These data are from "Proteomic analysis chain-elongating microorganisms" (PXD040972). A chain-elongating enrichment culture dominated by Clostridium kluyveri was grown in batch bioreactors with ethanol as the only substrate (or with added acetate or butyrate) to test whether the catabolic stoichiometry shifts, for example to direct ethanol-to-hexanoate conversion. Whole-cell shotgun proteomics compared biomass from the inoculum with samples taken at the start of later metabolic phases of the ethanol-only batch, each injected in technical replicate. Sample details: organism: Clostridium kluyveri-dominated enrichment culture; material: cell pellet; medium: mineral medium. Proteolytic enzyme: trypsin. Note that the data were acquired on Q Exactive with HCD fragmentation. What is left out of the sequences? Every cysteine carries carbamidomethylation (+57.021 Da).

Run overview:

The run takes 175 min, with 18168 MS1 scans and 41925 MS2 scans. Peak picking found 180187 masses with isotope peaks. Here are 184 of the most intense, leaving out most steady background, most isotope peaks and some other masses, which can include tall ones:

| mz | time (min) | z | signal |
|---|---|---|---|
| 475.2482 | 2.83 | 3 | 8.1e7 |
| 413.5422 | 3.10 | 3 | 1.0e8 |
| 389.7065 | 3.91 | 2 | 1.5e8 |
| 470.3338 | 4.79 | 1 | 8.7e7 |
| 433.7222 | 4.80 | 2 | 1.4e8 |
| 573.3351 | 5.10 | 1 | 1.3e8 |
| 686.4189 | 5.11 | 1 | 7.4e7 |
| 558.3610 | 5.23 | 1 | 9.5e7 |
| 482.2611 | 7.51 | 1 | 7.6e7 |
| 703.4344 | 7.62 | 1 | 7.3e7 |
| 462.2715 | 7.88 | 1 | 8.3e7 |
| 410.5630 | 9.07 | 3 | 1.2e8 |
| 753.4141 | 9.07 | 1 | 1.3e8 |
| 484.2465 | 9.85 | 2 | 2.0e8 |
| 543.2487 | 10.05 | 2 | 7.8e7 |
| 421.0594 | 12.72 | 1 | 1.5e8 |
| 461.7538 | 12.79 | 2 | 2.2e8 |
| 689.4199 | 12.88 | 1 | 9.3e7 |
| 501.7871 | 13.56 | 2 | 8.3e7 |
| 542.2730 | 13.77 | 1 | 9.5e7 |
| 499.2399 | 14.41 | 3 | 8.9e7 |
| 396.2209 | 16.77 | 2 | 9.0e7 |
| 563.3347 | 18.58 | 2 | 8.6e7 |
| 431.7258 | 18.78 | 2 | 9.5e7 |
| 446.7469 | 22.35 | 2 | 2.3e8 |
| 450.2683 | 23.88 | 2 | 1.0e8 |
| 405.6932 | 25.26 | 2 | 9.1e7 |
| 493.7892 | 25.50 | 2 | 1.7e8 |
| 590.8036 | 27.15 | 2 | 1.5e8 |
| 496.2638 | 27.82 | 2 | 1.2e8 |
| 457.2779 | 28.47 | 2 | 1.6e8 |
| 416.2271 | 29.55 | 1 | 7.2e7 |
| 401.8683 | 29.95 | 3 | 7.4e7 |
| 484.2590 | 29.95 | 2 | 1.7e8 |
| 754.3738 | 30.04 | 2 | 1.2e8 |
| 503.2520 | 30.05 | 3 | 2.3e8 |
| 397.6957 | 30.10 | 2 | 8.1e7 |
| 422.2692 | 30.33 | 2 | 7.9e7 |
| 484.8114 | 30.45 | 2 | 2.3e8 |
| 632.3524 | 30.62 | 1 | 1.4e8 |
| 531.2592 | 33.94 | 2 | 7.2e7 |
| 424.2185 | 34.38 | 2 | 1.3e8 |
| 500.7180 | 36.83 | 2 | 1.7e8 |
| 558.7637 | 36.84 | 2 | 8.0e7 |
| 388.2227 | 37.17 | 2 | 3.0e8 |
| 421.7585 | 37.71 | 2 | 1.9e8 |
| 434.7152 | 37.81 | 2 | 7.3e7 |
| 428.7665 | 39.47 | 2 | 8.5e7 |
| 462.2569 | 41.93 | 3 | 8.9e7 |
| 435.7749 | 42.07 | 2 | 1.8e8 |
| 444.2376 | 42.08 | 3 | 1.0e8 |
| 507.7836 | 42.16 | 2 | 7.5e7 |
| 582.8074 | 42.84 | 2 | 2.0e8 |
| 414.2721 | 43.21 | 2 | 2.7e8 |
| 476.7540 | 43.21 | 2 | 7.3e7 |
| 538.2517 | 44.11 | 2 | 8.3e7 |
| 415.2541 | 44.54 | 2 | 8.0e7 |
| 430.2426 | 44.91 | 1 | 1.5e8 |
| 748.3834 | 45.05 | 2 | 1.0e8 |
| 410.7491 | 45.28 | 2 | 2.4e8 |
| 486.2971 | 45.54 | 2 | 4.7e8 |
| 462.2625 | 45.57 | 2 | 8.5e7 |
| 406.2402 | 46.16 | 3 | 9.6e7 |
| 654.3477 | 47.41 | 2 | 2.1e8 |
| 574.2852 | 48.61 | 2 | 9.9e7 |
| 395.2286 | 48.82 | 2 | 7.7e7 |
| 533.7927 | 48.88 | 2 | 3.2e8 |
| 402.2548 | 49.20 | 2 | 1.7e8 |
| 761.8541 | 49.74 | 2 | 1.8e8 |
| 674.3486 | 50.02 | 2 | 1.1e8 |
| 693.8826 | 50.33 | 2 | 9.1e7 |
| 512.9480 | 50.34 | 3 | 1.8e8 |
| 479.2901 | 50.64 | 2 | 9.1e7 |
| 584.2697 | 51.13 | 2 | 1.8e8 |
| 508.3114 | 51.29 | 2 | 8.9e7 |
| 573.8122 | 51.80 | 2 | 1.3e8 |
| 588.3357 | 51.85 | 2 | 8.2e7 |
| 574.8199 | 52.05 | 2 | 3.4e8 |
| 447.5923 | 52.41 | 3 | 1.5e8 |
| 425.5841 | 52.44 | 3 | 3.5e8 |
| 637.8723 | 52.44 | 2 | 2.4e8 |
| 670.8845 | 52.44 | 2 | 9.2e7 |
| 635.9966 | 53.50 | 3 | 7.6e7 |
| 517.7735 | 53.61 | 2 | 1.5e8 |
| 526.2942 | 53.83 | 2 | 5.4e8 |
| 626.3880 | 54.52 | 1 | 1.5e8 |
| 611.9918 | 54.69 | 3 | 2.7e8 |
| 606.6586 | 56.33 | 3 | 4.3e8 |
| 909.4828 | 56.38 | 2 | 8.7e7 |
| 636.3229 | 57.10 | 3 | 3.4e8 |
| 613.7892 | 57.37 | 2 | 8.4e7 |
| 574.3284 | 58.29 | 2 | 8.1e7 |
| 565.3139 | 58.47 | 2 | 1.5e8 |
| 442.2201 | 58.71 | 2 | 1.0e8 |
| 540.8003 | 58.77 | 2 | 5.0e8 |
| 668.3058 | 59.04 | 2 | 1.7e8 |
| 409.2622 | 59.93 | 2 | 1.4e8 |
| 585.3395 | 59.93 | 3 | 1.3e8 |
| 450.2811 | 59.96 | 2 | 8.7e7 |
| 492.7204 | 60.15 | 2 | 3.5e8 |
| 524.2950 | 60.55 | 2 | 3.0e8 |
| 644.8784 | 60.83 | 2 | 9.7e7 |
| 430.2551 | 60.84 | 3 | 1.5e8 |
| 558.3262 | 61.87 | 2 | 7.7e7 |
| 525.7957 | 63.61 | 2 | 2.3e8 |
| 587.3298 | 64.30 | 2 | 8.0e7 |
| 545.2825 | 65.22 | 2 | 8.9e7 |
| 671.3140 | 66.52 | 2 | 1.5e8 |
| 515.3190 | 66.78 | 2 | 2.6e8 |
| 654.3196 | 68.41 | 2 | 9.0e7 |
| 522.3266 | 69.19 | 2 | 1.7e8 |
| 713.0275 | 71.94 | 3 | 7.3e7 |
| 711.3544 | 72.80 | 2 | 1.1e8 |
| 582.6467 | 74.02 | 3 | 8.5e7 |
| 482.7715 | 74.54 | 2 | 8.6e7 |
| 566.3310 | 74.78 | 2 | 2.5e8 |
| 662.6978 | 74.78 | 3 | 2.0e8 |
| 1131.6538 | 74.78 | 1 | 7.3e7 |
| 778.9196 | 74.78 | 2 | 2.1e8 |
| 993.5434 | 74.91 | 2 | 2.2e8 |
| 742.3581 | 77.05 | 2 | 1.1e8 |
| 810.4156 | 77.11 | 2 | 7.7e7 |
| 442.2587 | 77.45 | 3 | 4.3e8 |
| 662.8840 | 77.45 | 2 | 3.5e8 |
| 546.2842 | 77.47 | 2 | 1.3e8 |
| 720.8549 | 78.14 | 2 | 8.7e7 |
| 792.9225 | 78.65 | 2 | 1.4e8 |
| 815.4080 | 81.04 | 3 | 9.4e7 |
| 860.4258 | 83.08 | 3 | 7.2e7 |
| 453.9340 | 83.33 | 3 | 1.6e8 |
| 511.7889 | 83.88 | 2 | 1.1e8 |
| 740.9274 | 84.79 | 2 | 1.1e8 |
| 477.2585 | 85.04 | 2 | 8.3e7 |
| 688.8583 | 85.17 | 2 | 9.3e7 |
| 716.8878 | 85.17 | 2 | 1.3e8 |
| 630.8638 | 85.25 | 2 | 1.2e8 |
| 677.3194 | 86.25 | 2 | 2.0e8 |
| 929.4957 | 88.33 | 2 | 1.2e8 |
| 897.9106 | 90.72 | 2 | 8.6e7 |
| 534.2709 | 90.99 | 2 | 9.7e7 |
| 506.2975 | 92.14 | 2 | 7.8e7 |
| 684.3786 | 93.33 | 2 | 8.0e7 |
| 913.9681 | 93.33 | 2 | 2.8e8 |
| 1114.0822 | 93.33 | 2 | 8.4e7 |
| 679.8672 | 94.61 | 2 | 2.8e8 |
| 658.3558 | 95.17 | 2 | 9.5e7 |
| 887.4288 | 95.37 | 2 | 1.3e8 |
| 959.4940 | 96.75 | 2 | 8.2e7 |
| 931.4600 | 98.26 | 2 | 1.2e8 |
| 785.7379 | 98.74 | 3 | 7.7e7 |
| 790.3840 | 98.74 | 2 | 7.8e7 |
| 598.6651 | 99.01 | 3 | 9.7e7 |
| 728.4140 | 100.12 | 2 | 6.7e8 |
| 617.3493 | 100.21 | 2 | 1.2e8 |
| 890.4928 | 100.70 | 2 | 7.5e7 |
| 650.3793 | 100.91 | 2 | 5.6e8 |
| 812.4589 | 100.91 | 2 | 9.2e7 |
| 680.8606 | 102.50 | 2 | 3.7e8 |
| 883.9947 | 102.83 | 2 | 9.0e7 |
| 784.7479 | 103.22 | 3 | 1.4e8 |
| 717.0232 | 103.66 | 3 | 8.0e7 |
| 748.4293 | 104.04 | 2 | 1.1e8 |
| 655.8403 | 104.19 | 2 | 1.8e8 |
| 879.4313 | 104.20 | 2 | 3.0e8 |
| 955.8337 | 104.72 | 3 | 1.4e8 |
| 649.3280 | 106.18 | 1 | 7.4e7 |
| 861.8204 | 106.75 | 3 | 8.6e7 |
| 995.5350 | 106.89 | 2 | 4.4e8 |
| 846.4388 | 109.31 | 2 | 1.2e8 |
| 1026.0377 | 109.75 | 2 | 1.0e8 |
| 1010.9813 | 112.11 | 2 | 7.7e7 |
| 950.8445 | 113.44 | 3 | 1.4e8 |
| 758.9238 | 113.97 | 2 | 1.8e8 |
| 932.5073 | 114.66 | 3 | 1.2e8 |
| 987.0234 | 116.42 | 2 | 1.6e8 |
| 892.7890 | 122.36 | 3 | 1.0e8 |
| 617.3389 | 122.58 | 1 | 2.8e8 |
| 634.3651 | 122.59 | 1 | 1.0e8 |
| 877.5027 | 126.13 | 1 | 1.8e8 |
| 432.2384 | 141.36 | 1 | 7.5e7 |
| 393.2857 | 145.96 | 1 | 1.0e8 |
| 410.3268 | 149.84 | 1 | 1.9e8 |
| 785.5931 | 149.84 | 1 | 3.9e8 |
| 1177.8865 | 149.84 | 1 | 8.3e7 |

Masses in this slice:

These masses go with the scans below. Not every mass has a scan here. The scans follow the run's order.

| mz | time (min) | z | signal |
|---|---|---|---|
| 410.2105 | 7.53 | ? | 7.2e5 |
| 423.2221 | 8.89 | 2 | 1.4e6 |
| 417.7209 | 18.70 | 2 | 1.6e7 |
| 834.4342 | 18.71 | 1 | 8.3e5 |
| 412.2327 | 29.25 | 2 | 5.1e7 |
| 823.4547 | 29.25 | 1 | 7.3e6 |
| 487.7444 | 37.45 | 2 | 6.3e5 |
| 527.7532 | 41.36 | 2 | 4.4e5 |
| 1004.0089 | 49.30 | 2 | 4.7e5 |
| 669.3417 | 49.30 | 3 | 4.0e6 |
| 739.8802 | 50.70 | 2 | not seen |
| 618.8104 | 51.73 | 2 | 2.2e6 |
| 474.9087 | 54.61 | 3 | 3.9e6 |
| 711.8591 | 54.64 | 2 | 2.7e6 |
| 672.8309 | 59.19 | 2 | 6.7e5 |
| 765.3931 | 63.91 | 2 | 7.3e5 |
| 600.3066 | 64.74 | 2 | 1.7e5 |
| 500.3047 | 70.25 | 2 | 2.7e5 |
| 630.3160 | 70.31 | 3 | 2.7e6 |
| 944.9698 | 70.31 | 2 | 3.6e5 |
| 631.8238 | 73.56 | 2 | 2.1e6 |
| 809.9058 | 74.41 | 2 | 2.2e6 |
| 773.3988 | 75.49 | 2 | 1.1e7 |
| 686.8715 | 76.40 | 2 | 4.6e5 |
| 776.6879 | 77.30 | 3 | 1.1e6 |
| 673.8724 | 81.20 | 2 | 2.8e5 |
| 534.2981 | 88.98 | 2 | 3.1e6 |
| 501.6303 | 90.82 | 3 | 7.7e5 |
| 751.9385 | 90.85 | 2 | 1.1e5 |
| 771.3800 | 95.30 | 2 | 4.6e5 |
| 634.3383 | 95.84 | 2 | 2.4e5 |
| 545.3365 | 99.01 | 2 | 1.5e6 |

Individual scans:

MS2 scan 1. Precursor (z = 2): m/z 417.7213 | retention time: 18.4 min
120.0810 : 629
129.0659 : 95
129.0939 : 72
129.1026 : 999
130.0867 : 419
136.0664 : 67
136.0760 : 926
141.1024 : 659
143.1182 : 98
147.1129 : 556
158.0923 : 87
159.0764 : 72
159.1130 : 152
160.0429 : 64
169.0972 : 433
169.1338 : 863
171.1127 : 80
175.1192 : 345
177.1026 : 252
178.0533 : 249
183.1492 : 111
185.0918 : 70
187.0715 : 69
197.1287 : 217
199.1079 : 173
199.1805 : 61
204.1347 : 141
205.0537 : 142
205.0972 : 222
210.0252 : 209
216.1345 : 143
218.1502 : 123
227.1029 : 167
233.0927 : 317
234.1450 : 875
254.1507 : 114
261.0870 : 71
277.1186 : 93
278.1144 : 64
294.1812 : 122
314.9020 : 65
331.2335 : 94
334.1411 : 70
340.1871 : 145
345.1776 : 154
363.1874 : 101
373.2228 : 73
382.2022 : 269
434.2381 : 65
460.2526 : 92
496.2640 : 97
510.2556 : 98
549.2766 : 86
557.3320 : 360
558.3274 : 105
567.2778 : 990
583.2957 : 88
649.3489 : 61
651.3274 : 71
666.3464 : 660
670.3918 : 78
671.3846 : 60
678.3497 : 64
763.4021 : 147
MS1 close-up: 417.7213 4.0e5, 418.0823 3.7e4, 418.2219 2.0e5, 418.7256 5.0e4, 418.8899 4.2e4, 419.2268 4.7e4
Annotated peaks: 147.11 -> y1; 234.15 -> y2; 363.19 -> y3; 510.26 -> y4; 567.28 -> y5; 666.35 -> y6; 763.40 -> y7; 382.20 -> y7++; 169.10 -> b2; 129.10 -> y1-H2O; 130.09 -> y1-NH3; 216.13 -> y2-H2O; 345.18 -> y3-H2O; 141.10 -> a2; 169.13 -> int. PV-CO; 177.10 -> int. GF-CO; 197.13 -> int. PV; 205.10 -> int. GF; 254.15 -> int. PVG; 277.12 -> int. FE; 334.14 -> int. GFE; 120.08 -> imm(F)
Possible identities:
1. APVGFESK | 0.99

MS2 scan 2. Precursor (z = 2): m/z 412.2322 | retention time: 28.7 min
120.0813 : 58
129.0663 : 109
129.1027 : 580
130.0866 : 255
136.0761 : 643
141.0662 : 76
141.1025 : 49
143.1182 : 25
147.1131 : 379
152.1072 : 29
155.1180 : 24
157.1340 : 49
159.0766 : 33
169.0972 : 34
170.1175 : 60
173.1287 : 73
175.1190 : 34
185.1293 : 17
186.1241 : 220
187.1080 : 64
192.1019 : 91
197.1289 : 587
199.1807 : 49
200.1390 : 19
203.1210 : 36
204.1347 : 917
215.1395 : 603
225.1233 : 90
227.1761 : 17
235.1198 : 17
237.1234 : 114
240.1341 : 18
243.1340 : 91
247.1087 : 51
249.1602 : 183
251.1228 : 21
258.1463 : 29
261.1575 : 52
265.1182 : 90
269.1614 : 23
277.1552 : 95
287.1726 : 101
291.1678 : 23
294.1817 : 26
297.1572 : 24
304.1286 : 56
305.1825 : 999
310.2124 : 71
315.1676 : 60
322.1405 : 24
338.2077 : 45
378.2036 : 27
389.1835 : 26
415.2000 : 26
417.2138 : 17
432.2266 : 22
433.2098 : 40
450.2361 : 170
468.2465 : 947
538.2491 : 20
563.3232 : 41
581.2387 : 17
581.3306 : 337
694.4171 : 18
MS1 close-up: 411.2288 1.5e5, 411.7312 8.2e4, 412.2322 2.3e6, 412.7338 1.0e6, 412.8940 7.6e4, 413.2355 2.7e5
Annotated peaks: 147.11 -> y1; 204.13 -> y2; 305.18 -> y3; 468.25 -> y4; 581.33 -> y5; 291.17 -> y5++; 694.42 -> y6; 243.13 -> b2; 129.10 -> y1-H2O; 130.09 -> y1-NH3; 186.12 -> y2-H2O; 187.11 -> y2-NH3; 287.17 -> y3-H2O; 450.24 -> y4-H2O; 563.32 -> y5-H2O; 225.12 -> b2-H2O; 338.21 -> b3-H2O; 215.14 -> a2; 141.07 -> int. TG-H2O; 159.08 -> int. TG; 199.18 -> int. LI-CO; 227.18 -> int. LI; 237.12 -> int. YT-CO; 247.11 -> int. YT-H2O; 249.16 -> int. IY-CO; 265.12 -> int. YT; 277.16 -> int. IY; 304.13 -> int. YTG-H2O; 322.14 -> int. YTG; 378.20 -> int. IYT; 136.08 -> imm(Y)
Possible identities:
1. ELIYTGK | 0.99

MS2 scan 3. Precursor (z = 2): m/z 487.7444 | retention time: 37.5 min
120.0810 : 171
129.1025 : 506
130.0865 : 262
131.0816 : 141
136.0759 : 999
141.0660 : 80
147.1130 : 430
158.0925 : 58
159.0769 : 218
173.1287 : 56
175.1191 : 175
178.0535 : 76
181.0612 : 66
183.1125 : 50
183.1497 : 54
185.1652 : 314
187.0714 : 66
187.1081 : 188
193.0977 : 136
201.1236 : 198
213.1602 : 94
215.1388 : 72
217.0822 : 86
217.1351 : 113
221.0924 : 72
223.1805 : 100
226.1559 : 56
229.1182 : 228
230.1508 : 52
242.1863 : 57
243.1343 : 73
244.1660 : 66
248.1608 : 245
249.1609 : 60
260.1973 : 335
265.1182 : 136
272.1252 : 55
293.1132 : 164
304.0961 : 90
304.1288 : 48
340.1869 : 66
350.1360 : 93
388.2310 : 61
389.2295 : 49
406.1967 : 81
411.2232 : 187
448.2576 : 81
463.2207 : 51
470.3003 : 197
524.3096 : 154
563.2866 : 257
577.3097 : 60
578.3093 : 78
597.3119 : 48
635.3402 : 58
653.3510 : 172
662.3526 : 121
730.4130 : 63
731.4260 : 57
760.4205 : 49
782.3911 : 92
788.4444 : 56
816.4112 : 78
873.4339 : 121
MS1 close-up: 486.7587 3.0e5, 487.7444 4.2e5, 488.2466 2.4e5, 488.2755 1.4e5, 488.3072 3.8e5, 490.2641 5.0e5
Annotated peaks: 147.11 -> y1; 248.16 -> y2; 411.22 -> y3; 524.31 -> y4; 653.35 -> y5; 816.41 -> y6; 873.43 -> y7; 159.08 -> b2; 129.10 -> y1-H2O; 130.09 -> y1-NH3; 230.15 -> y2-H2O; 635.34 -> y5-H2O; 141.07 -> b2-H2O; 304.13 -> b3-H2O; 131.08 -> a2; 350.14 -> int. GYE; 406.20 -> int. YEL; 463.22 -> int. GYEL; 136.08 -> imm(Y)
Possible identities:
1. TGYELYTK | 0.99

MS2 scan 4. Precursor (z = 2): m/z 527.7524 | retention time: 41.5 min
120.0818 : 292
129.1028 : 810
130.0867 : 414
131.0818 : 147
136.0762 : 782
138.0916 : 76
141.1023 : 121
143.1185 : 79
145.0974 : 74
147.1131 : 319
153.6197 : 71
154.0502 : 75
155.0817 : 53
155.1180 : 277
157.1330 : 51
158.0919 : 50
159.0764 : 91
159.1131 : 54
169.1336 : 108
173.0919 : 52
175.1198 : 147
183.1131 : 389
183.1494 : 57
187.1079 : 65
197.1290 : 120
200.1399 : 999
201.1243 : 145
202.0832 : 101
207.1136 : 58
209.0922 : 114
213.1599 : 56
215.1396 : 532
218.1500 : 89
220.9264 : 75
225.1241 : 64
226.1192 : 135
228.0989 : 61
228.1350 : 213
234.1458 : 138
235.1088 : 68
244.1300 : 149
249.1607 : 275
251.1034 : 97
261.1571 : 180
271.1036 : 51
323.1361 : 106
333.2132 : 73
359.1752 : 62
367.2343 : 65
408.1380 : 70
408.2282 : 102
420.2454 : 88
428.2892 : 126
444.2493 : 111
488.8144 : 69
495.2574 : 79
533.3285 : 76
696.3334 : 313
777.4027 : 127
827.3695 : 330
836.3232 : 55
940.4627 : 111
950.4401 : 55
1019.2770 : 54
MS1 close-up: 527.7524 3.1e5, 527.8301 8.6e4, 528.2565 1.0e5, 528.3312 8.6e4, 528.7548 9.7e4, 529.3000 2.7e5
Annotated peaks: 147.11 -> y1; 261.16 -> y2; 408.23 -> y3; 495.26 -> y4; 696.33 -> y6; 827.37 -> y7; 940.46 -> y8; 228.14 -> b2; 359.18 -> b3; 129.10 -> y1-H2O; 130.09 -> y1-NH3; 244.13 -> y2-NH3; 200.14 -> a2; 120.08 -> imm(F)
Possible identities:
1. NLMSNSFNK | 0.99

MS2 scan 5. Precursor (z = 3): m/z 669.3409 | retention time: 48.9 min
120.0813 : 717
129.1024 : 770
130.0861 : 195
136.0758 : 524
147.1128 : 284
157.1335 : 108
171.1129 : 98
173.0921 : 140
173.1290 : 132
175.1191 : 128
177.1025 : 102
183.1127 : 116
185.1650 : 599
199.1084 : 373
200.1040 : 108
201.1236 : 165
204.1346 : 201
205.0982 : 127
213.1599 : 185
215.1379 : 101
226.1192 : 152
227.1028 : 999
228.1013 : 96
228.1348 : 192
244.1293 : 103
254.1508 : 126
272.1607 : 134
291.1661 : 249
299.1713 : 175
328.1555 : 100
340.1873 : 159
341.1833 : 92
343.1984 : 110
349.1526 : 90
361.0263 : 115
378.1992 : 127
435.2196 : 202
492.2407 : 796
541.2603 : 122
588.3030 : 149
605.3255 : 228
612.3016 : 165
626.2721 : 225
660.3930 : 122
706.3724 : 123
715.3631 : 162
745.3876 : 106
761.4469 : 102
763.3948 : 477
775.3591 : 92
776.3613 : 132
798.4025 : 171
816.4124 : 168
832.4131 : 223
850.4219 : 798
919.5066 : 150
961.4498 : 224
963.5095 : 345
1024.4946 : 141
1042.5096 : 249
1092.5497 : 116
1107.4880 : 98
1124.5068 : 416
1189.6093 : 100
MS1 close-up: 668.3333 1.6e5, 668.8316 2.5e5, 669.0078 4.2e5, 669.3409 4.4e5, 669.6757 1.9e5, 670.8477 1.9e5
Annotated peaks: 147.11 -> y1; 204.13 -> y2; 291.17 -> y3; 378.20 -> y4; 435.22 -> y5; 492.24 -> y6; 605.33 -> y7; 706.37 -> y8; 763.39 -> y9; 850.42 -> y10; 963.51 -> y11; 1092.55 -> y12; 1189.61 -> y13; 715.36 -> b7; 816.41 -> b8; 1042.51 -> b10; 129.10 -> y1-H2O; 130.09 -> y1-NH3; 588.30 -> y7-NH3; 745.39 -> y9-H2O; 832.41 -> y10-H2O; 340.19 -> b3-NH3; 798.40 -> b8-H2O; 1024.49 -> b10-H2O; 201.12 -> a2; 171.11 -> int. LG; 173.09 -> int. TA; 199.11 -> int. TP; 215.14 -> int. TL; 227.10 -> int. PE; 228.13 -> int. LGG; 244.13 -> int. DK; 254.15 -> int. GTL-H2O; 272.16 -> int. GTL
Possible identities:
1. IDKADTATPEISGTLGGSSGK as its M+1 isotope | 0.99

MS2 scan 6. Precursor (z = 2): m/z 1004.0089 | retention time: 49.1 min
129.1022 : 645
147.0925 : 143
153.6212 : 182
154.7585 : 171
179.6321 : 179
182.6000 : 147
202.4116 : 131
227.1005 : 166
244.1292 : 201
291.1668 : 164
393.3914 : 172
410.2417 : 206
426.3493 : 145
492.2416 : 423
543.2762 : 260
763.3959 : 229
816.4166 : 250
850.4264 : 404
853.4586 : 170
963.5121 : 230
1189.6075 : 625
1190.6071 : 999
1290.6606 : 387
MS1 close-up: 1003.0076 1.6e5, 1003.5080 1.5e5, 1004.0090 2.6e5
Annotated peaks: 291.17 -> y3; 492.24 -> y6; 763.40 -> y9; 850.43 -> y10; 963.51 -> y11; 1189.61 -> y13; 1290.66 -> y14; 543.28 -> b5; 816.42 -> b8; 129.10 -> y1-H2O; 410.24 -> b4-H2O; 244.13 -> int. DK; 1190.61 -> y13 iso1
Possible identities:
1. IDKADTATPEISGTLGGSSGK as its M+2 isotope | 0.90

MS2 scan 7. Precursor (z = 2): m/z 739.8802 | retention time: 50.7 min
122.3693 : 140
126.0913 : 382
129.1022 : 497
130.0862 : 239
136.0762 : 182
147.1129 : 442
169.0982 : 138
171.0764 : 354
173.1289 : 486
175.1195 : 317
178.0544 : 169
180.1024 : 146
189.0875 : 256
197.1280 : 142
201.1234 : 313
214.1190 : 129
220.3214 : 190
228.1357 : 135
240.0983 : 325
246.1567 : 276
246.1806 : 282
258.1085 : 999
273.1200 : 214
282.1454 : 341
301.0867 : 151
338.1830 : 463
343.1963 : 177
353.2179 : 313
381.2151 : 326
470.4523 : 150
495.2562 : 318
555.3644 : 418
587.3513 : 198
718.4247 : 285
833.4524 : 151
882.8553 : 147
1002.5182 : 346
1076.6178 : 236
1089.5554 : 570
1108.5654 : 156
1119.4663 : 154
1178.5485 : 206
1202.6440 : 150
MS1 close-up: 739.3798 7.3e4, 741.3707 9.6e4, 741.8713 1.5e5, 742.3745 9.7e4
Annotated peaks: 147.11 -> y1; 246.18 -> y2; 587.35 -> y5; 1002.52 -> y9; 1089.56 -> y10; 1202.64 -> y11; 189.09 -> b2; 129.10 -> y1-H2O; 130.09 -> y1-NH3; 171.08 -> b2-H2O; 258.11 -> b3-H2O
Possible identities:
1. STSLSSDNVNNIVK as its M+1 isotope | 0.99

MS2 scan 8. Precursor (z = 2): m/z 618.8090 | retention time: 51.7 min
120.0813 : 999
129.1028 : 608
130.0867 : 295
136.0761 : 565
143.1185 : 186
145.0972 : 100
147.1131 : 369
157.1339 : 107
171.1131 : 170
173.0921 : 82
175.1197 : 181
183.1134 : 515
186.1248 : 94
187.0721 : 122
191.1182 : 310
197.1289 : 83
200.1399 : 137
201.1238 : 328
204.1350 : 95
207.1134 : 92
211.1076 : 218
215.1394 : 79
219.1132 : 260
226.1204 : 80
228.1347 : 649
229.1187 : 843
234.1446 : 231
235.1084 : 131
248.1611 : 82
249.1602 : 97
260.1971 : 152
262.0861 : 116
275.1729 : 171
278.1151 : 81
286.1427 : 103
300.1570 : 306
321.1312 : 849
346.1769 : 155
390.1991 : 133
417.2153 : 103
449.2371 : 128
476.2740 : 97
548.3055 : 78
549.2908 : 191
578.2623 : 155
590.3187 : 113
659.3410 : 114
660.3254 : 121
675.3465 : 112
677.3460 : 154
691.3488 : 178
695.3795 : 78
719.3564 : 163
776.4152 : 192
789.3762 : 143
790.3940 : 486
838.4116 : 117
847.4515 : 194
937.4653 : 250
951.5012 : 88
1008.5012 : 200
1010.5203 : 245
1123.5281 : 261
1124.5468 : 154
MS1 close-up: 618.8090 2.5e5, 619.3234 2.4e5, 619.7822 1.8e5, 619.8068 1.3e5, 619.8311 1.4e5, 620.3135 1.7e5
Annotated peaks: 147.11 -> y1; 260.20 -> y2; 476.27 -> y4; 590.32 -> y5; 719.36 -> y6; 790.39 -> y7; 937.47 -> y8; 1008.50 -> y9; 1123.53 -> y10; 229.12 -> b2; 300.16 -> b3; 129.10 -> y1-H2O; 130.09 -> y1-NH3; 211.11 -> b2-H2O; 201.12 -> a2; 120.08 -> imm(F)
Possible identities:
1. IDAFAENSEIK | 0.99

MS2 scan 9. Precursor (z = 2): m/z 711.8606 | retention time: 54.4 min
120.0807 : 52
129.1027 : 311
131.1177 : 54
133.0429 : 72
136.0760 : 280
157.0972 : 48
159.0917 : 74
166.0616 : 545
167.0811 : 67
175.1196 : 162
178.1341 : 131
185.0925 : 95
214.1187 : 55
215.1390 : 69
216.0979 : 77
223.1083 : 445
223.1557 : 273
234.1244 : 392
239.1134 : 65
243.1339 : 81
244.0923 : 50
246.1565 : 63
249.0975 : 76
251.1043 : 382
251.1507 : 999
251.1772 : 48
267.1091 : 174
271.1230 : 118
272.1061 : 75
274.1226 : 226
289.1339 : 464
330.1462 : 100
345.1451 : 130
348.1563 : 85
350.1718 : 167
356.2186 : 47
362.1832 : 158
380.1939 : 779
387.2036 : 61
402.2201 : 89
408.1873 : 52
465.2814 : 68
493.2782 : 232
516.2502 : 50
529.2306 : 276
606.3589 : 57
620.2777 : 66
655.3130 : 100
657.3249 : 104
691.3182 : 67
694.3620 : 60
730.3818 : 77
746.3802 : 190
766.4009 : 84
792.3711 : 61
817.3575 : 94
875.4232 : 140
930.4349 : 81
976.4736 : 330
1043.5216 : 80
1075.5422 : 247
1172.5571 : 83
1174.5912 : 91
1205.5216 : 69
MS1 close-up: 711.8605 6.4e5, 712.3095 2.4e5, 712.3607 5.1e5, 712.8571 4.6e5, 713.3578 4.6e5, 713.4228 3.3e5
Annotated peaks: 345.15 -> y2; 529.23 -> y4; 657.32 -> y5; 817.36 -> y6; 930.43 -> y7; 1043.52 -> y8; 1172.56 -> y9; 655.31 -> y10++; 251.15 -> b2; 380.19 -> b3; 493.28 -> b4; 606.36 -> b5; 766.40 -> b6; 362.18 -> b3-H2O; 223.16 -> a2; 465.28 -> a4; 330.15 -> int. PSY-H2O; 348.16 -> int. PSY; 356.22 -> int. EII; 387.20 -> int. IIC; 402.22 -> int. ICK; 516.25 -> int. EIIC; 133.04 -> imm(C(cam)); 136.08 -> imm(Y)
Possible identities:
1. IHEIICKPSYY | 0.99

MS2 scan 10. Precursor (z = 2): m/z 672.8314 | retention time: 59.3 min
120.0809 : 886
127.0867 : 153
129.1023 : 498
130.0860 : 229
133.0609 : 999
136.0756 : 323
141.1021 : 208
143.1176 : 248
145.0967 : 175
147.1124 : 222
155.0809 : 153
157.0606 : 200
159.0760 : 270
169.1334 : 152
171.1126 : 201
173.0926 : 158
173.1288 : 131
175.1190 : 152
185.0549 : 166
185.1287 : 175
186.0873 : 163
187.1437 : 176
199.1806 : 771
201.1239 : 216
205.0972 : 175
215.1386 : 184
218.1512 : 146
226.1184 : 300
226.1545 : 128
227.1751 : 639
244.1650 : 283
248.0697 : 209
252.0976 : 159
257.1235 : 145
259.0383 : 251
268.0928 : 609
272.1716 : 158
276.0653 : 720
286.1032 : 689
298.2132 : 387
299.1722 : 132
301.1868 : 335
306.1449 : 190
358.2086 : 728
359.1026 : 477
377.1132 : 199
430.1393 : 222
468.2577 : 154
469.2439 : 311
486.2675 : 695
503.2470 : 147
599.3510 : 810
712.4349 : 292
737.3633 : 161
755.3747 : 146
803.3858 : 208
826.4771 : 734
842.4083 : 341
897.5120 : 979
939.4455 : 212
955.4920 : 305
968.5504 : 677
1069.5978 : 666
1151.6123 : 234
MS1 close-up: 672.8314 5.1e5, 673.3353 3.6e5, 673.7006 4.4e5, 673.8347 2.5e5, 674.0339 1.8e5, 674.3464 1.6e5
Annotated peaks: 147.11 -> y1; 244.17 -> y2; 301.19 -> y3; 358.21 -> y4; 486.27 -> y5; 599.35 -> y6; 712.43 -> y7; 826.48 -> y8; 897.51 -> y9; 968.55 -> y10; 1069.60 -> y11; 276.07 -> b2; 377.11 -> b3; 129.10 -> y1-H2O; 130.09 -> y1-NH3; 226.15 -> y2-H2O; 469.24 -> y5-NH3; 359.10 -> b3-H2O; 430.14 -> b4-H2O; 248.07 -> a2; 127.09 -> int. GP-CO; 145.10 -> int. TA-CO; 155.08 -> int. GP; 173.09 -> int. TA; 186.09 -> int. AN; 199.18 -> int. LL-CO; 227.18 -> int. LL; 257.12 -> int. AAN; 299.17 -> int. ANL
Possible identities:
1. DCTAANLLQGGPK | 0.99

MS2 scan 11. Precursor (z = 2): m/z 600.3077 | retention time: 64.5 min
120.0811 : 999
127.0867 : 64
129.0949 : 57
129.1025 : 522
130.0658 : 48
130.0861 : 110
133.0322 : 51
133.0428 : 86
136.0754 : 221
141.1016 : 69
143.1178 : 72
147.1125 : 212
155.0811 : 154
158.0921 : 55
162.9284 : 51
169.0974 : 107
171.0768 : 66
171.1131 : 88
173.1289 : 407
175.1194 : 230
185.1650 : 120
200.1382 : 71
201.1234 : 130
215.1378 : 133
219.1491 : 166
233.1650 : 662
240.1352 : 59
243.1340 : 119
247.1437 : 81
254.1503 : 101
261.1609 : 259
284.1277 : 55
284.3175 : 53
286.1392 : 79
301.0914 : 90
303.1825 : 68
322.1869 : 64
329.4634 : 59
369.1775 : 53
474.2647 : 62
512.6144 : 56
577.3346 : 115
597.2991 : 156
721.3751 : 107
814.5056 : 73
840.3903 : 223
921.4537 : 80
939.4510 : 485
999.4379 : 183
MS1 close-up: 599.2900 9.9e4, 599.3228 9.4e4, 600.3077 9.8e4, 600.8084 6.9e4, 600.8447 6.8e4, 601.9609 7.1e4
Annotated peaks: 175.12 -> y1; 322.19 -> y2; 597.30 -> y5; 840.39 -> y7; 939.45 -> y8; 261.16 -> b2; 474.26 -> b4; 158.09 -> y1-NH3; 921.45 -> y8-H2O; 233.17 -> a2; 120.08 -> imm(F)
Possible identities:
1. FIVNETSSFR | 0.85
2. something unlisted | 0.15

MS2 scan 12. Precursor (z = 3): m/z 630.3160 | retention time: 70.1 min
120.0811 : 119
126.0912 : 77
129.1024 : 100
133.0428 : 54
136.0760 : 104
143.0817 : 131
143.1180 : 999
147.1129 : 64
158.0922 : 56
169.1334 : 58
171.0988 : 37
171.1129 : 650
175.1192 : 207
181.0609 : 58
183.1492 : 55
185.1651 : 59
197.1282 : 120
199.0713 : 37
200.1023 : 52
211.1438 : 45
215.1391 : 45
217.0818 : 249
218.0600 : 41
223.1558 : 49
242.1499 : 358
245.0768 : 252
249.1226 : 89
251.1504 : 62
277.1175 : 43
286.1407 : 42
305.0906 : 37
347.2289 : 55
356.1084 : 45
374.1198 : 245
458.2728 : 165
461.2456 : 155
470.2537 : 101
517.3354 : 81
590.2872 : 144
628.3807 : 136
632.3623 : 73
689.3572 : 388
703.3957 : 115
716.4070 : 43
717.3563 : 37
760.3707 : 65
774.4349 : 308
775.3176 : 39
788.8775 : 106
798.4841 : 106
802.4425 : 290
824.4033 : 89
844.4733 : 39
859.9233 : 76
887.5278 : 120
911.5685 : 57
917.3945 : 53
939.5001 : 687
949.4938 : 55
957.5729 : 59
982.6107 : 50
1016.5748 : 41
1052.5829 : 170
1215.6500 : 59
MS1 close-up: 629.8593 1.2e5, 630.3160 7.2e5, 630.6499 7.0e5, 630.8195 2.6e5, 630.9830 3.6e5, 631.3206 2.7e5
Annotated peaks: 175.12 -> y1; 461.25 -> y4; 590.29 -> y5; 689.36 -> y6; 802.44 -> y7; 939.50 -> y8; 470.25 -> y8++; 1052.58 -> y9; 1215.65 -> y10; 760.37 -> y13++; 788.88 -> y14++; 824.40 -> y15++; 859.92 -> y16++; 171.11 -> b2; 242.15 -> b3; 158.09 -> y1-NH3; 143.12 -> a2; 143.08 -> int. AA; 200.10 -> int. AAG; 218.06 -> int. GC; 223.16 -> int. IH-CO; 251.15 -> int. IH; 305.09 -> int. SGC; 133.04 -> imm(C(cam)); 136.08 -> imm(Y)
Possible identities:
1. AVAAGSGCYIHIVENTAR | 0.99

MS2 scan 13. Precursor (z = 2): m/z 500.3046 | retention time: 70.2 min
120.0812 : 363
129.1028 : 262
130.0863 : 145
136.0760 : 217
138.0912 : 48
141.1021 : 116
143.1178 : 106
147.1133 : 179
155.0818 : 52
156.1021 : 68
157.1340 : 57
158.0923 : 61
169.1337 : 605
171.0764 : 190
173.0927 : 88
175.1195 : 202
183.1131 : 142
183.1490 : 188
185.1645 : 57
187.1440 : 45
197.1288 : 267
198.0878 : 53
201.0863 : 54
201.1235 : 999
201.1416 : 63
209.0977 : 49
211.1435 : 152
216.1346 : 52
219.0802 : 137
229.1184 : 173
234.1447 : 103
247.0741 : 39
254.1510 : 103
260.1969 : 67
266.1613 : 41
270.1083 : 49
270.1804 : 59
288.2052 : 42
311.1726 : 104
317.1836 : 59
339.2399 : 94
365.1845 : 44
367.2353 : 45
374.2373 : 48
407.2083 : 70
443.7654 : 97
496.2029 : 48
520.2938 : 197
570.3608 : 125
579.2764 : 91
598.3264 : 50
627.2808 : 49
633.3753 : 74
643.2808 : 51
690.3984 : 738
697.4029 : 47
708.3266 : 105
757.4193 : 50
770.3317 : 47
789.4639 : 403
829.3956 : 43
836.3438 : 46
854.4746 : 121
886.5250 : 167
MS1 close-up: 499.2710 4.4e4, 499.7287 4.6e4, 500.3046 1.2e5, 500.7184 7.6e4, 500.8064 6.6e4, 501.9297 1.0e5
Annotated peaks: 175.12 -> y1; 407.21 -> y3; 520.29 -> y4; 633.38 -> y5; 690.40 -> y6; 789.46 -> y7; 886.53 -> y8; 443.77 -> y8++; 211.14 -> b2; 367.24 -> b4; 158.09 -> y1-NH3; 183.15 -> a2; 339.24 -> a4; 254.15 -> int. PVG; 270.18 -> int. VGI
Possible identities:
1. IPVGIIMTR | 0.99

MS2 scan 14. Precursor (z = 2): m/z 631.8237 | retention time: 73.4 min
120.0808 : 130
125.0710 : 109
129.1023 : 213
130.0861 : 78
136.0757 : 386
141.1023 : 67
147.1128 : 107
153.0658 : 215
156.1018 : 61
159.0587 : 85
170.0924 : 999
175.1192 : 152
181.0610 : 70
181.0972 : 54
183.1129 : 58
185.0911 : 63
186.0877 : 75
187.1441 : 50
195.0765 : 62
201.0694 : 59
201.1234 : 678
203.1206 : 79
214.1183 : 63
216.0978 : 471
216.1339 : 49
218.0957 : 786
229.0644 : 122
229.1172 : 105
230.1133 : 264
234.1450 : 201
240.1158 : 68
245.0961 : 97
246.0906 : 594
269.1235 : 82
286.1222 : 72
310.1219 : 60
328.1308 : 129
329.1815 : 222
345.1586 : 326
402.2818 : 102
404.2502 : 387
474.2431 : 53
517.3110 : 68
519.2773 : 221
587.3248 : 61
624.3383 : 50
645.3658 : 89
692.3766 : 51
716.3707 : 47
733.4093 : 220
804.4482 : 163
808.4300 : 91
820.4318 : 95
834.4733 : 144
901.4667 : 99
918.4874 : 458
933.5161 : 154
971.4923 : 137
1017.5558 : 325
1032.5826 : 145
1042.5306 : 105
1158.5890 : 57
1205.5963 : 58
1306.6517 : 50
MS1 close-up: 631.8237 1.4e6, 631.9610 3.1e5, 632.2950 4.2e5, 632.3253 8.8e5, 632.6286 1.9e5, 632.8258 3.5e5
Annotated peaks: 147.11 -> y1; 234.15 -> y2; 404.25 -> y4; 519.28 -> y5; 733.41 -> y7; 804.45 -> y8; 918.49 -> y9; 1017.56 -> y10; 246.09 -> b2; 345.16 -> b3; 129.10 -> y1-H2O; 130.09 -> y1-NH3; 216.13 -> y2-H2O; 901.47 -> y9-NH3; 229.06 -> b2-NH3; 328.13 -> b3-NH3; 218.10 -> a2
Possible identities:
1. NMVNATIDGLSK | 0.99
Probably co-isolated: DIDPM(+15.99)TYAYYQDVKR (3+), giving 175.12 -> y1; 229.12 -> b2; 402.28 -> y3; 517.31 -> y4; 645.37 -> y5; 808.43 -> y6; 971.49 -> y7; 1042.53 -> y8; 1205.60 -> y9

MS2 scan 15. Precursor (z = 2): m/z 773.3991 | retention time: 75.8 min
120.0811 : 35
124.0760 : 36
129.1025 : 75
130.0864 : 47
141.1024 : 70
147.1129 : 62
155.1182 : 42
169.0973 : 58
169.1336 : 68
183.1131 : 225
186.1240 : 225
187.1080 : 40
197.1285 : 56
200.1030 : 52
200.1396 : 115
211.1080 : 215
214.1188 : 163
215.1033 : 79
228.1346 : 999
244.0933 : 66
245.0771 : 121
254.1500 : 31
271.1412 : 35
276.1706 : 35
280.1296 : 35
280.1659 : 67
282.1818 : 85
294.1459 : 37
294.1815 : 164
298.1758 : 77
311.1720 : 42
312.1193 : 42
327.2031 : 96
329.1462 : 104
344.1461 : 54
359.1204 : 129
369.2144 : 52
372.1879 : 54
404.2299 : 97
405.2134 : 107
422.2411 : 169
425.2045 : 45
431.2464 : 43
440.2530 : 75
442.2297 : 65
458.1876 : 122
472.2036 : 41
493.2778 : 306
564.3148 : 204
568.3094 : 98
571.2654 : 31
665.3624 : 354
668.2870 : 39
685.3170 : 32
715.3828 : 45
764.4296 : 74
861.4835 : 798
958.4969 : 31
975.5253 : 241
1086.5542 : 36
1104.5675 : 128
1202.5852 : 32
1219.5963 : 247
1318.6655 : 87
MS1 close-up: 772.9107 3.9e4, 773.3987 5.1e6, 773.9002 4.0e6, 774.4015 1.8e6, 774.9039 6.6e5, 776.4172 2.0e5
Annotated peaks: 147.11 -> y1; 294.18 -> y2; 422.24 -> y3; 493.28 -> y4; 564.31 -> y5; 665.36 -> y6; 764.43 -> y7; 861.48 -> y8; 431.25 -> y8++; 975.53 -> y9; 1104.57 -> y10; 1219.60 -> y11; 1318.67 -> y12; 228.13 -> b2; 327.20 -> b3; 442.23 -> b4; 685.32 -> b6; 129.10 -> y1-H2O; 130.09 -> y1-NH3; 276.17 -> y2-H2O; 404.23 -> y3-H2O; 405.21 -> y3-NH3; 958.50 -> y9-NH3; 1086.55 -> y10-H2O; 211.11 -> b2-NH3; 425.20 -> b4-NH3; 668.29 -> b6-NH3; 200.14 -> a2; 169.13 -> int. PV-CO; 186.12 -> int. NV-CO; 187.11 -> int. VD-CO; 197.13 -> int. PV; 200.10 -> int. AQ; 214.12 -> int. NV; 215.10 -> int. VD; 244.09 -> int. EN; 245.08 -> int. DE; 271.14 -> int. AAQ; 280.17 -> int. PVT-H2O; 298.18 -> int. PVT; 311.17 -> int. NPV; 329.15 -> int. NVD; 344.15 -> int. VDE; 359.12 -> int. DEN; 369.21 -> int. PVTA; 372.19 -> int. TAAQ; 440.25 -> int. PVTAA; 458.19 -> int. NVDE; 568.31 -> int. PVTAAQ; 120.08 -> imm(F)
Possible identities:
1. INVDENPVTAAQFK | 0.99

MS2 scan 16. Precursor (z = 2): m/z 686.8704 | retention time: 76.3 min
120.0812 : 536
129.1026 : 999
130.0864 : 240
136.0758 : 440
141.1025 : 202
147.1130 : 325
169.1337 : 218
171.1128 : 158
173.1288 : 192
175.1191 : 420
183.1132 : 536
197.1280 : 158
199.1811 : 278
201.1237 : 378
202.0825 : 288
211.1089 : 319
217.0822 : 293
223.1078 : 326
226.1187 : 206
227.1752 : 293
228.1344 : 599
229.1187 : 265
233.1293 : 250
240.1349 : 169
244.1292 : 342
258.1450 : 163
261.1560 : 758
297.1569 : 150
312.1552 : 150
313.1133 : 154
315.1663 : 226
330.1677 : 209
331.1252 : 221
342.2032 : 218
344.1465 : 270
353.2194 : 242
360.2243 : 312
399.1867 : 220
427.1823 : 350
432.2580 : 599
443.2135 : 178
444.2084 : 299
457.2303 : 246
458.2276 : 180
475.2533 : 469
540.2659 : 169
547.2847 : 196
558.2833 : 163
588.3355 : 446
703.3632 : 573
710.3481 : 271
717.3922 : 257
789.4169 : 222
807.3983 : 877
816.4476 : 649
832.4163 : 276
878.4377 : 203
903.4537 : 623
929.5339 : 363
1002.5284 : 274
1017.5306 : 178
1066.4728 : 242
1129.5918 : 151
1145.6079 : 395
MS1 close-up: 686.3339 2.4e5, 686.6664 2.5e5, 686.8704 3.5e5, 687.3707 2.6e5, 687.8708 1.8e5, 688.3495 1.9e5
Annotated peaks: 147.11 -> y1; 261.16 -> y2; 360.22 -> y3; 475.25 -> y4; 588.34 -> y5; 703.36 -> y6; 816.45 -> y7; 929.53 -> y8; 1145.61 -> y10; 228.13 -> b2; 315.17 -> b3; 444.21 -> b4; 129.10 -> y1-H2O; 130.09 -> y1-NH3; 244.13 -> y2-NH3; 458.23 -> y4-NH3; 211.11 -> b2-NH3; 297.16 -> b3-H2O; 427.18 -> b4-NH3; 540.27 -> b5-NH3; 312.16 -> int. SEI-H2O; 313.11 -> int. NSE-H2O; 330.17 -> int. SEI; 331.13 -> int. NSE; 342.20 -> int. IID; 344.15 -> int. DID; 443.21 -> int. DIDV; 457.23 -> int. IDID
Possible identities:
1. INSEIIDIDVNK | 0.99

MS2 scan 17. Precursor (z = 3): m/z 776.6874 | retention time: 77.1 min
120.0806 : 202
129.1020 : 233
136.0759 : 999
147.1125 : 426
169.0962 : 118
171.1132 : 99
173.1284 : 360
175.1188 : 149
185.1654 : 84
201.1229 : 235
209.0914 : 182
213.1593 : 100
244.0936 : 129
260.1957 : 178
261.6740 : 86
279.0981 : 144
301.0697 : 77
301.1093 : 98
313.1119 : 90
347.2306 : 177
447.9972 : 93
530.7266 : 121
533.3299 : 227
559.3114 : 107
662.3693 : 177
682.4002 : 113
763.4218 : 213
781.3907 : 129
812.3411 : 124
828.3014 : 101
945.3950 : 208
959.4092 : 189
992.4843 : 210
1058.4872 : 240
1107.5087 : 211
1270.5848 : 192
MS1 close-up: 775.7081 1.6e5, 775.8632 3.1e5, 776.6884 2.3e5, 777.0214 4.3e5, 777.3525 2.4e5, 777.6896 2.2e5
Annotated peaks: 147.11 -> y1; 260.20 -> y2; 347.23 -> y3; 533.33 -> y5; 662.37 -> y6; 763.42 -> y7; 992.48 -> y9; 1107.51 -> y10; 1270.58 -> y11; 201.12 -> b2; 812.34 -> b7; 959.41 -> b8; 1058.49 -> b9; 129.10 -> y1-H2O; 173.13 -> a2; 279.10 -> int. YD; 120.08 -> imm(F); 136.08 -> imm(Y)
Possible identities:
1. ISDEEHTFVYDNDTESVSIK | 0.99

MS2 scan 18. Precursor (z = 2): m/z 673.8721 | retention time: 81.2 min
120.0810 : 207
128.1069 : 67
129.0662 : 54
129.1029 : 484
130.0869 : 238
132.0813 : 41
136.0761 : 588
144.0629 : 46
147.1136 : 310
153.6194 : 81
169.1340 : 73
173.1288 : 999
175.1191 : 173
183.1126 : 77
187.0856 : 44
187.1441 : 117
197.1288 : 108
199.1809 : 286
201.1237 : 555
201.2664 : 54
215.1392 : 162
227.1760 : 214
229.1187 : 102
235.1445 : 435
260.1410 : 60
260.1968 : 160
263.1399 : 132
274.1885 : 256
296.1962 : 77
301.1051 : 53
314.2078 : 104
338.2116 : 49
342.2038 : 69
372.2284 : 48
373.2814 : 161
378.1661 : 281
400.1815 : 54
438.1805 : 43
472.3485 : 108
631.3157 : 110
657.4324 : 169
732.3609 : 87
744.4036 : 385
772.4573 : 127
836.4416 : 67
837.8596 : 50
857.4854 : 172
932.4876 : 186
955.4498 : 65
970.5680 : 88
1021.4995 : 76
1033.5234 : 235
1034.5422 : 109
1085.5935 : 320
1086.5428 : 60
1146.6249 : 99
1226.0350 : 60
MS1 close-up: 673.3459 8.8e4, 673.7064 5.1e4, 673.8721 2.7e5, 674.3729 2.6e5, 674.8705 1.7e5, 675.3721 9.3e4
Annotated peaks: 147.11 -> y1; 260.20 -> y2; 373.28 -> y3; 472.35 -> y4; 657.43 -> y6; 772.46 -> y7; 932.49 -> y8; 1146.62 -> y10; 201.12 -> b2; 314.21 -> b3; 129.10 -> y1-H2O; 130.09 -> y1-NH3; 183.11 -> b2-H2O; 296.20 -> b3-H2O; 173.13 -> a2; 400.18 -> int. DGQV
Possible identities:
1. SILTCDGQVLLK | 0.99

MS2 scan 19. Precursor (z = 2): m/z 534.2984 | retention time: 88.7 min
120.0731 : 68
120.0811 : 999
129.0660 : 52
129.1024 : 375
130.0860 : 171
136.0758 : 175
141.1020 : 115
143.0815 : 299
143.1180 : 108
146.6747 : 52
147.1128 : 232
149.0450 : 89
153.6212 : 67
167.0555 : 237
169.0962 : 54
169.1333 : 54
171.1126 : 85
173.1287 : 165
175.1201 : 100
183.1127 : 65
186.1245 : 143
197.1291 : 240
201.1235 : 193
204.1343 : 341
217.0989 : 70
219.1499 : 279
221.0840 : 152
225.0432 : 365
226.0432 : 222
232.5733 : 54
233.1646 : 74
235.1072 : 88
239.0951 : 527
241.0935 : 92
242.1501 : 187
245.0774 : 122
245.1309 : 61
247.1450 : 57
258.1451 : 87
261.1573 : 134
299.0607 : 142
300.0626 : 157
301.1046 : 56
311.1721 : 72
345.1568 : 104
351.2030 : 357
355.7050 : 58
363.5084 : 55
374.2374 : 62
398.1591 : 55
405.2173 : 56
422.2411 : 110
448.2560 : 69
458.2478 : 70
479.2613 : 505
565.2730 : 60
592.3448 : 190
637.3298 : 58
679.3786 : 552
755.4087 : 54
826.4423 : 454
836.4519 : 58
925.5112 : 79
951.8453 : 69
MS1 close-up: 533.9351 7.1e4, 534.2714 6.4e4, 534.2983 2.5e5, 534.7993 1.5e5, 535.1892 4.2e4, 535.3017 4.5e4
Annotated peaks: 147.11 -> y1; 204.13 -> y2; 351.20 -> y3; 422.24 -> y4; 479.26 -> y5; 592.34 -> y6; 679.38 -> y7; 826.44 -> y8; 925.51 -> y9; 143.08 -> b2; 242.15 -> b3; 129.10 -> y1-H2O; 130.09 -> y1-NH3; 186.12 -> y2-H2O; 405.22 -> y4-NH3; 129.07 -> int. GA; 143.12 -> int. AV-CO; 171.11 -> int. AV; 173.13 -> int. SI-CO; 183.11 -> int. SI-H2O; 201.12 -> int. SI; 217.10 -> int. FS-H2O; 219.15 -> int. VF-CO; 235.11 -> int. FS; 247.15 -> int. VF; 258.15 -> int. SIG; 120.08 -> imm(F)
Possible identities:
1. AAVFSIGAFGK | 0.99

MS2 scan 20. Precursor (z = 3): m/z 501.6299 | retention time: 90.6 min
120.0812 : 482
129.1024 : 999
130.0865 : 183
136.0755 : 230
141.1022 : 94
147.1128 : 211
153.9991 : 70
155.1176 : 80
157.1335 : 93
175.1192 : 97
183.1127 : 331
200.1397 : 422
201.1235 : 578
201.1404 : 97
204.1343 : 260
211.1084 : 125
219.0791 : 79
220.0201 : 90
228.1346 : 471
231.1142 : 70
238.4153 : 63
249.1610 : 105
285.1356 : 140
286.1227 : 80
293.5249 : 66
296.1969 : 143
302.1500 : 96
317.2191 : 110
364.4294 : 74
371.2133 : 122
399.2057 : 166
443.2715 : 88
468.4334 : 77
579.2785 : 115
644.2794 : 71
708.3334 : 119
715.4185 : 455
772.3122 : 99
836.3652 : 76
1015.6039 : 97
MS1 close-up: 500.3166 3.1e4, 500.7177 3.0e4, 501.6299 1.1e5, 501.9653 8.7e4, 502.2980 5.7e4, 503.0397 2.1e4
Annotated peaks: 147.11 -> y1; 204.13 -> y2; 317.22 -> y3; 715.42 -> y7; 1015.60 -> y10; 228.13 -> b2; 129.10 -> y1-H2O; 130.09 -> y1-NH3; 211.11 -> b2-NH3; 200.14 -> a2; 286.12 -> int. PGM; 399.21 -> int. PGMI; 120.08 -> imm(F)
Possible identities:
1. LNIFTAKPGMIIGK | 0.99

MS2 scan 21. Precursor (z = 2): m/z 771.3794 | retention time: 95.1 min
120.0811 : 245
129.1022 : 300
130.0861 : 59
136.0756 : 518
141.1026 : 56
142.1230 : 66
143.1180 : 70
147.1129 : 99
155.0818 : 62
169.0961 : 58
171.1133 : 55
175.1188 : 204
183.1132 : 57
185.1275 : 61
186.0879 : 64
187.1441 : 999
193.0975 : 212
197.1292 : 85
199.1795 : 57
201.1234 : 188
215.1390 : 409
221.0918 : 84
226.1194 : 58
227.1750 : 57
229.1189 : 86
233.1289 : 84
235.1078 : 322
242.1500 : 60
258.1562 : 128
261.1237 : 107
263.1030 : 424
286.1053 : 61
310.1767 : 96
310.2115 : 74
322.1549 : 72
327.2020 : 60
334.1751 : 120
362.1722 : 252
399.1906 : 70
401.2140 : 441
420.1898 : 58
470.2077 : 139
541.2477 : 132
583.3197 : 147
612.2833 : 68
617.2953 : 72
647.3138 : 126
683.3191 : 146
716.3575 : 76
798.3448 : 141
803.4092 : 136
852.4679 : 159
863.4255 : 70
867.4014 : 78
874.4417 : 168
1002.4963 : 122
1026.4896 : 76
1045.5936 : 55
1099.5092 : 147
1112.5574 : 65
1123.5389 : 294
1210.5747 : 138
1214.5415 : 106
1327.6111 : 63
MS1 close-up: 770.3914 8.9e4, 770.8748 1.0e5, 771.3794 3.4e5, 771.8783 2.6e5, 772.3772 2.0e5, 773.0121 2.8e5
Annotated peaks: 147.11 -> y1; 310.18 -> y2; 470.21 -> y3; 541.25 -> y4; 612.28 -> y5; 683.32 -> y6; 798.34 -> y7; 1099.51 -> y10; 1214.54 -> y11; 1327.61 -> y12; 215.14 -> b2; 129.10 -> y1-H2O; 130.09 -> y1-NH3; 197.13 -> b2-H2O; 310.21 -> b3-H2O; 187.14 -> a2; 136.08 -> imm(Y)
Possible identities:
1. TIIDSTLDAAACYK | 0.99

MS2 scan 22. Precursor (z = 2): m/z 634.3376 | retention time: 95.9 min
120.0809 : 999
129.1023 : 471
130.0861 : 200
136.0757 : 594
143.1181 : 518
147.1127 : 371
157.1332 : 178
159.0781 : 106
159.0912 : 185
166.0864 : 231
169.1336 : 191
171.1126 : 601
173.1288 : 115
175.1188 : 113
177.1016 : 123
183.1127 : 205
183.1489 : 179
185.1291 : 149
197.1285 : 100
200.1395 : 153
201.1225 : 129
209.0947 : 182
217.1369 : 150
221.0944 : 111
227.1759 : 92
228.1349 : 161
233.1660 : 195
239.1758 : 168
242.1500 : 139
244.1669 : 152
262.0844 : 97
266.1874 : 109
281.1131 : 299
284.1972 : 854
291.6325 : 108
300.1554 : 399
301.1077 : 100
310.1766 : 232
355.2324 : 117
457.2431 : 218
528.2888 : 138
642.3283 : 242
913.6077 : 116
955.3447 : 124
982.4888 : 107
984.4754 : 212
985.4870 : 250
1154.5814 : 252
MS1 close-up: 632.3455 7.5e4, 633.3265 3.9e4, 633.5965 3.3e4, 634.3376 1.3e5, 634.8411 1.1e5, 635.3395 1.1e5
Annotated peaks: 147.11 -> y1; 310.18 -> y2; 457.24 -> y3; 528.29 -> y4; 642.33 -> y5; 984.48 -> y8; 1154.58 -> y10; 171.11 -> b2; 284.20 -> b3; 129.10 -> y1-H2O; 130.09 -> y1-NH3; 266.19 -> b3-H2O; 143.12 -> a2; 200.14 -> int. NI-CO; 228.13 -> int. NI; 120.08 -> imm(F); 136.08 -> imm(Y); 985.49 -> y8 iso1
Possible identities:
1. IGLDNINAFYK | 0.99

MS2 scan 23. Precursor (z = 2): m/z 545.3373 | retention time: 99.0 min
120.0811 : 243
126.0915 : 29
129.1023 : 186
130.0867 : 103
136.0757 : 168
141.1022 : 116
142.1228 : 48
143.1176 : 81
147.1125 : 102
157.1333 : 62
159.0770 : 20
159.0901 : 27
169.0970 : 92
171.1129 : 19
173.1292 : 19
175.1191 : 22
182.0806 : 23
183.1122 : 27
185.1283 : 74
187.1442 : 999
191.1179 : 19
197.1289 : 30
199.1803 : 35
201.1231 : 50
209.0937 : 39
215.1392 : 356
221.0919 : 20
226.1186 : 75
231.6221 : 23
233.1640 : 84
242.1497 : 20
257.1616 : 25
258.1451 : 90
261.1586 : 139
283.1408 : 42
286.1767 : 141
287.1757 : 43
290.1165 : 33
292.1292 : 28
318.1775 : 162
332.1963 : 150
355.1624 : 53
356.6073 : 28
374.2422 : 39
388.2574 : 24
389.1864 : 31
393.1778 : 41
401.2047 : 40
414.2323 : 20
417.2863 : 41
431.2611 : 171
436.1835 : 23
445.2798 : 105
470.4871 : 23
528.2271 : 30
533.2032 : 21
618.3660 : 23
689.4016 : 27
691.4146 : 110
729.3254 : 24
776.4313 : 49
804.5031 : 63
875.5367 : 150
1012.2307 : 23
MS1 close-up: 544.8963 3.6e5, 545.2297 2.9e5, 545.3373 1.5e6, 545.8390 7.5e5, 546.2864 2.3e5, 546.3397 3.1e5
Annotated peaks: 147.11 -> y1; 261.16 -> y2; 318.18 -> y3; 431.26 -> y4; 691.41 -> y6; 804.50 -> y7; 875.54 -> y8; 215.14 -> b2; 286.18 -> b3; 129.10 -> y1-H2O; 130.09 -> y1-NH3; 414.23 -> y4-NH3; 197.13 -> b2-H2O; 187.14 -> a2; 143.12 -> int. IG-CO; 157.13 -> int. LA-CO; 171.11 -> int. IG; 185.13 -> int. LA; 332.20 -> int. ALF; 374.24 -> int. LFI; 445.28 -> int. LALF; 120.08 -> imm(F)
Possible identities:
1. TLALFIIGNK | 0.99
Probably co-isolated: QYTPQEISAMVLQK (3+), giving 292.13 -> b2; 388.26 -> y3; 393.18 -> b3; 618.37 -> y5; 689.40 -> y6; 776.43 -> y7

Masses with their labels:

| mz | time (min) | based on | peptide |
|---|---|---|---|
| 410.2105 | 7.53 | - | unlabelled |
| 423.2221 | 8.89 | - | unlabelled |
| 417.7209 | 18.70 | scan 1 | APVGFESK |
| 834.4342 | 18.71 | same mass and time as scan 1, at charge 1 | APVGFESK |
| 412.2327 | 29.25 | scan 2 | ELIYTGK |
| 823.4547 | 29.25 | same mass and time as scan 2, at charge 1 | ELIYTGK |
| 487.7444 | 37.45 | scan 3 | TGYELYTK |
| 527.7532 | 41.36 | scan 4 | NLMSNSFNK |
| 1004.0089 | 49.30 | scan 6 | IDKADTATPEISGTLGGSSGK as its M+2 isotope |
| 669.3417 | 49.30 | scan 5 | IDKADTATPEISGTLGGSSGK as its M+1 isotope |
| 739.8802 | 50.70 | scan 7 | STSLSSDNVNNIVK as its M+1 isotope |
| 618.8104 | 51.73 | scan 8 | IDAFAENSEIK |
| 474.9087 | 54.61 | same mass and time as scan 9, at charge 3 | IHEIICKPSYY |
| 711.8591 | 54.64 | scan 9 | IHEIICKPSYY |
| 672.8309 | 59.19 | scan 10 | DCTAANLLQGGPK |
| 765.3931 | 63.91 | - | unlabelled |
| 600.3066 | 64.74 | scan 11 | FIVNETSSFR |
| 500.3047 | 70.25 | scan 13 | IPVGIIMTR |
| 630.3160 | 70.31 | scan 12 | AVAAGSGCYIHIVENTAR |
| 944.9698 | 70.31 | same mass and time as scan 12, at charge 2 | AVAAGSGCYIHIVENTAR |
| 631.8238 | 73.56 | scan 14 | NMVNATIDGLSK |
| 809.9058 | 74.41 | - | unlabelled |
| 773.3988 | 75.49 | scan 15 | INVDENPVTAAQFK |
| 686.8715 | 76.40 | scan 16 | INSEIIDIDVNK |
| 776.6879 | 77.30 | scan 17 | ISDEEHTFVYDNDTESVSIK |
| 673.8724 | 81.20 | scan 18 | SILTCDGQVLLK |
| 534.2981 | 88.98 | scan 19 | AAVFSIGAFGK |
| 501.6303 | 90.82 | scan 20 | LNIFTAKPGMIIGK |
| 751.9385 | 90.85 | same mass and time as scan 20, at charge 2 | LNIFTAKPGMIIGK |
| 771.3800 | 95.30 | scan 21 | TIIDSTLDAAACYK |
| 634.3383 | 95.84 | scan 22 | IGLDNINAFYK |
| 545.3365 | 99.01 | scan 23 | TLALFIIGNK |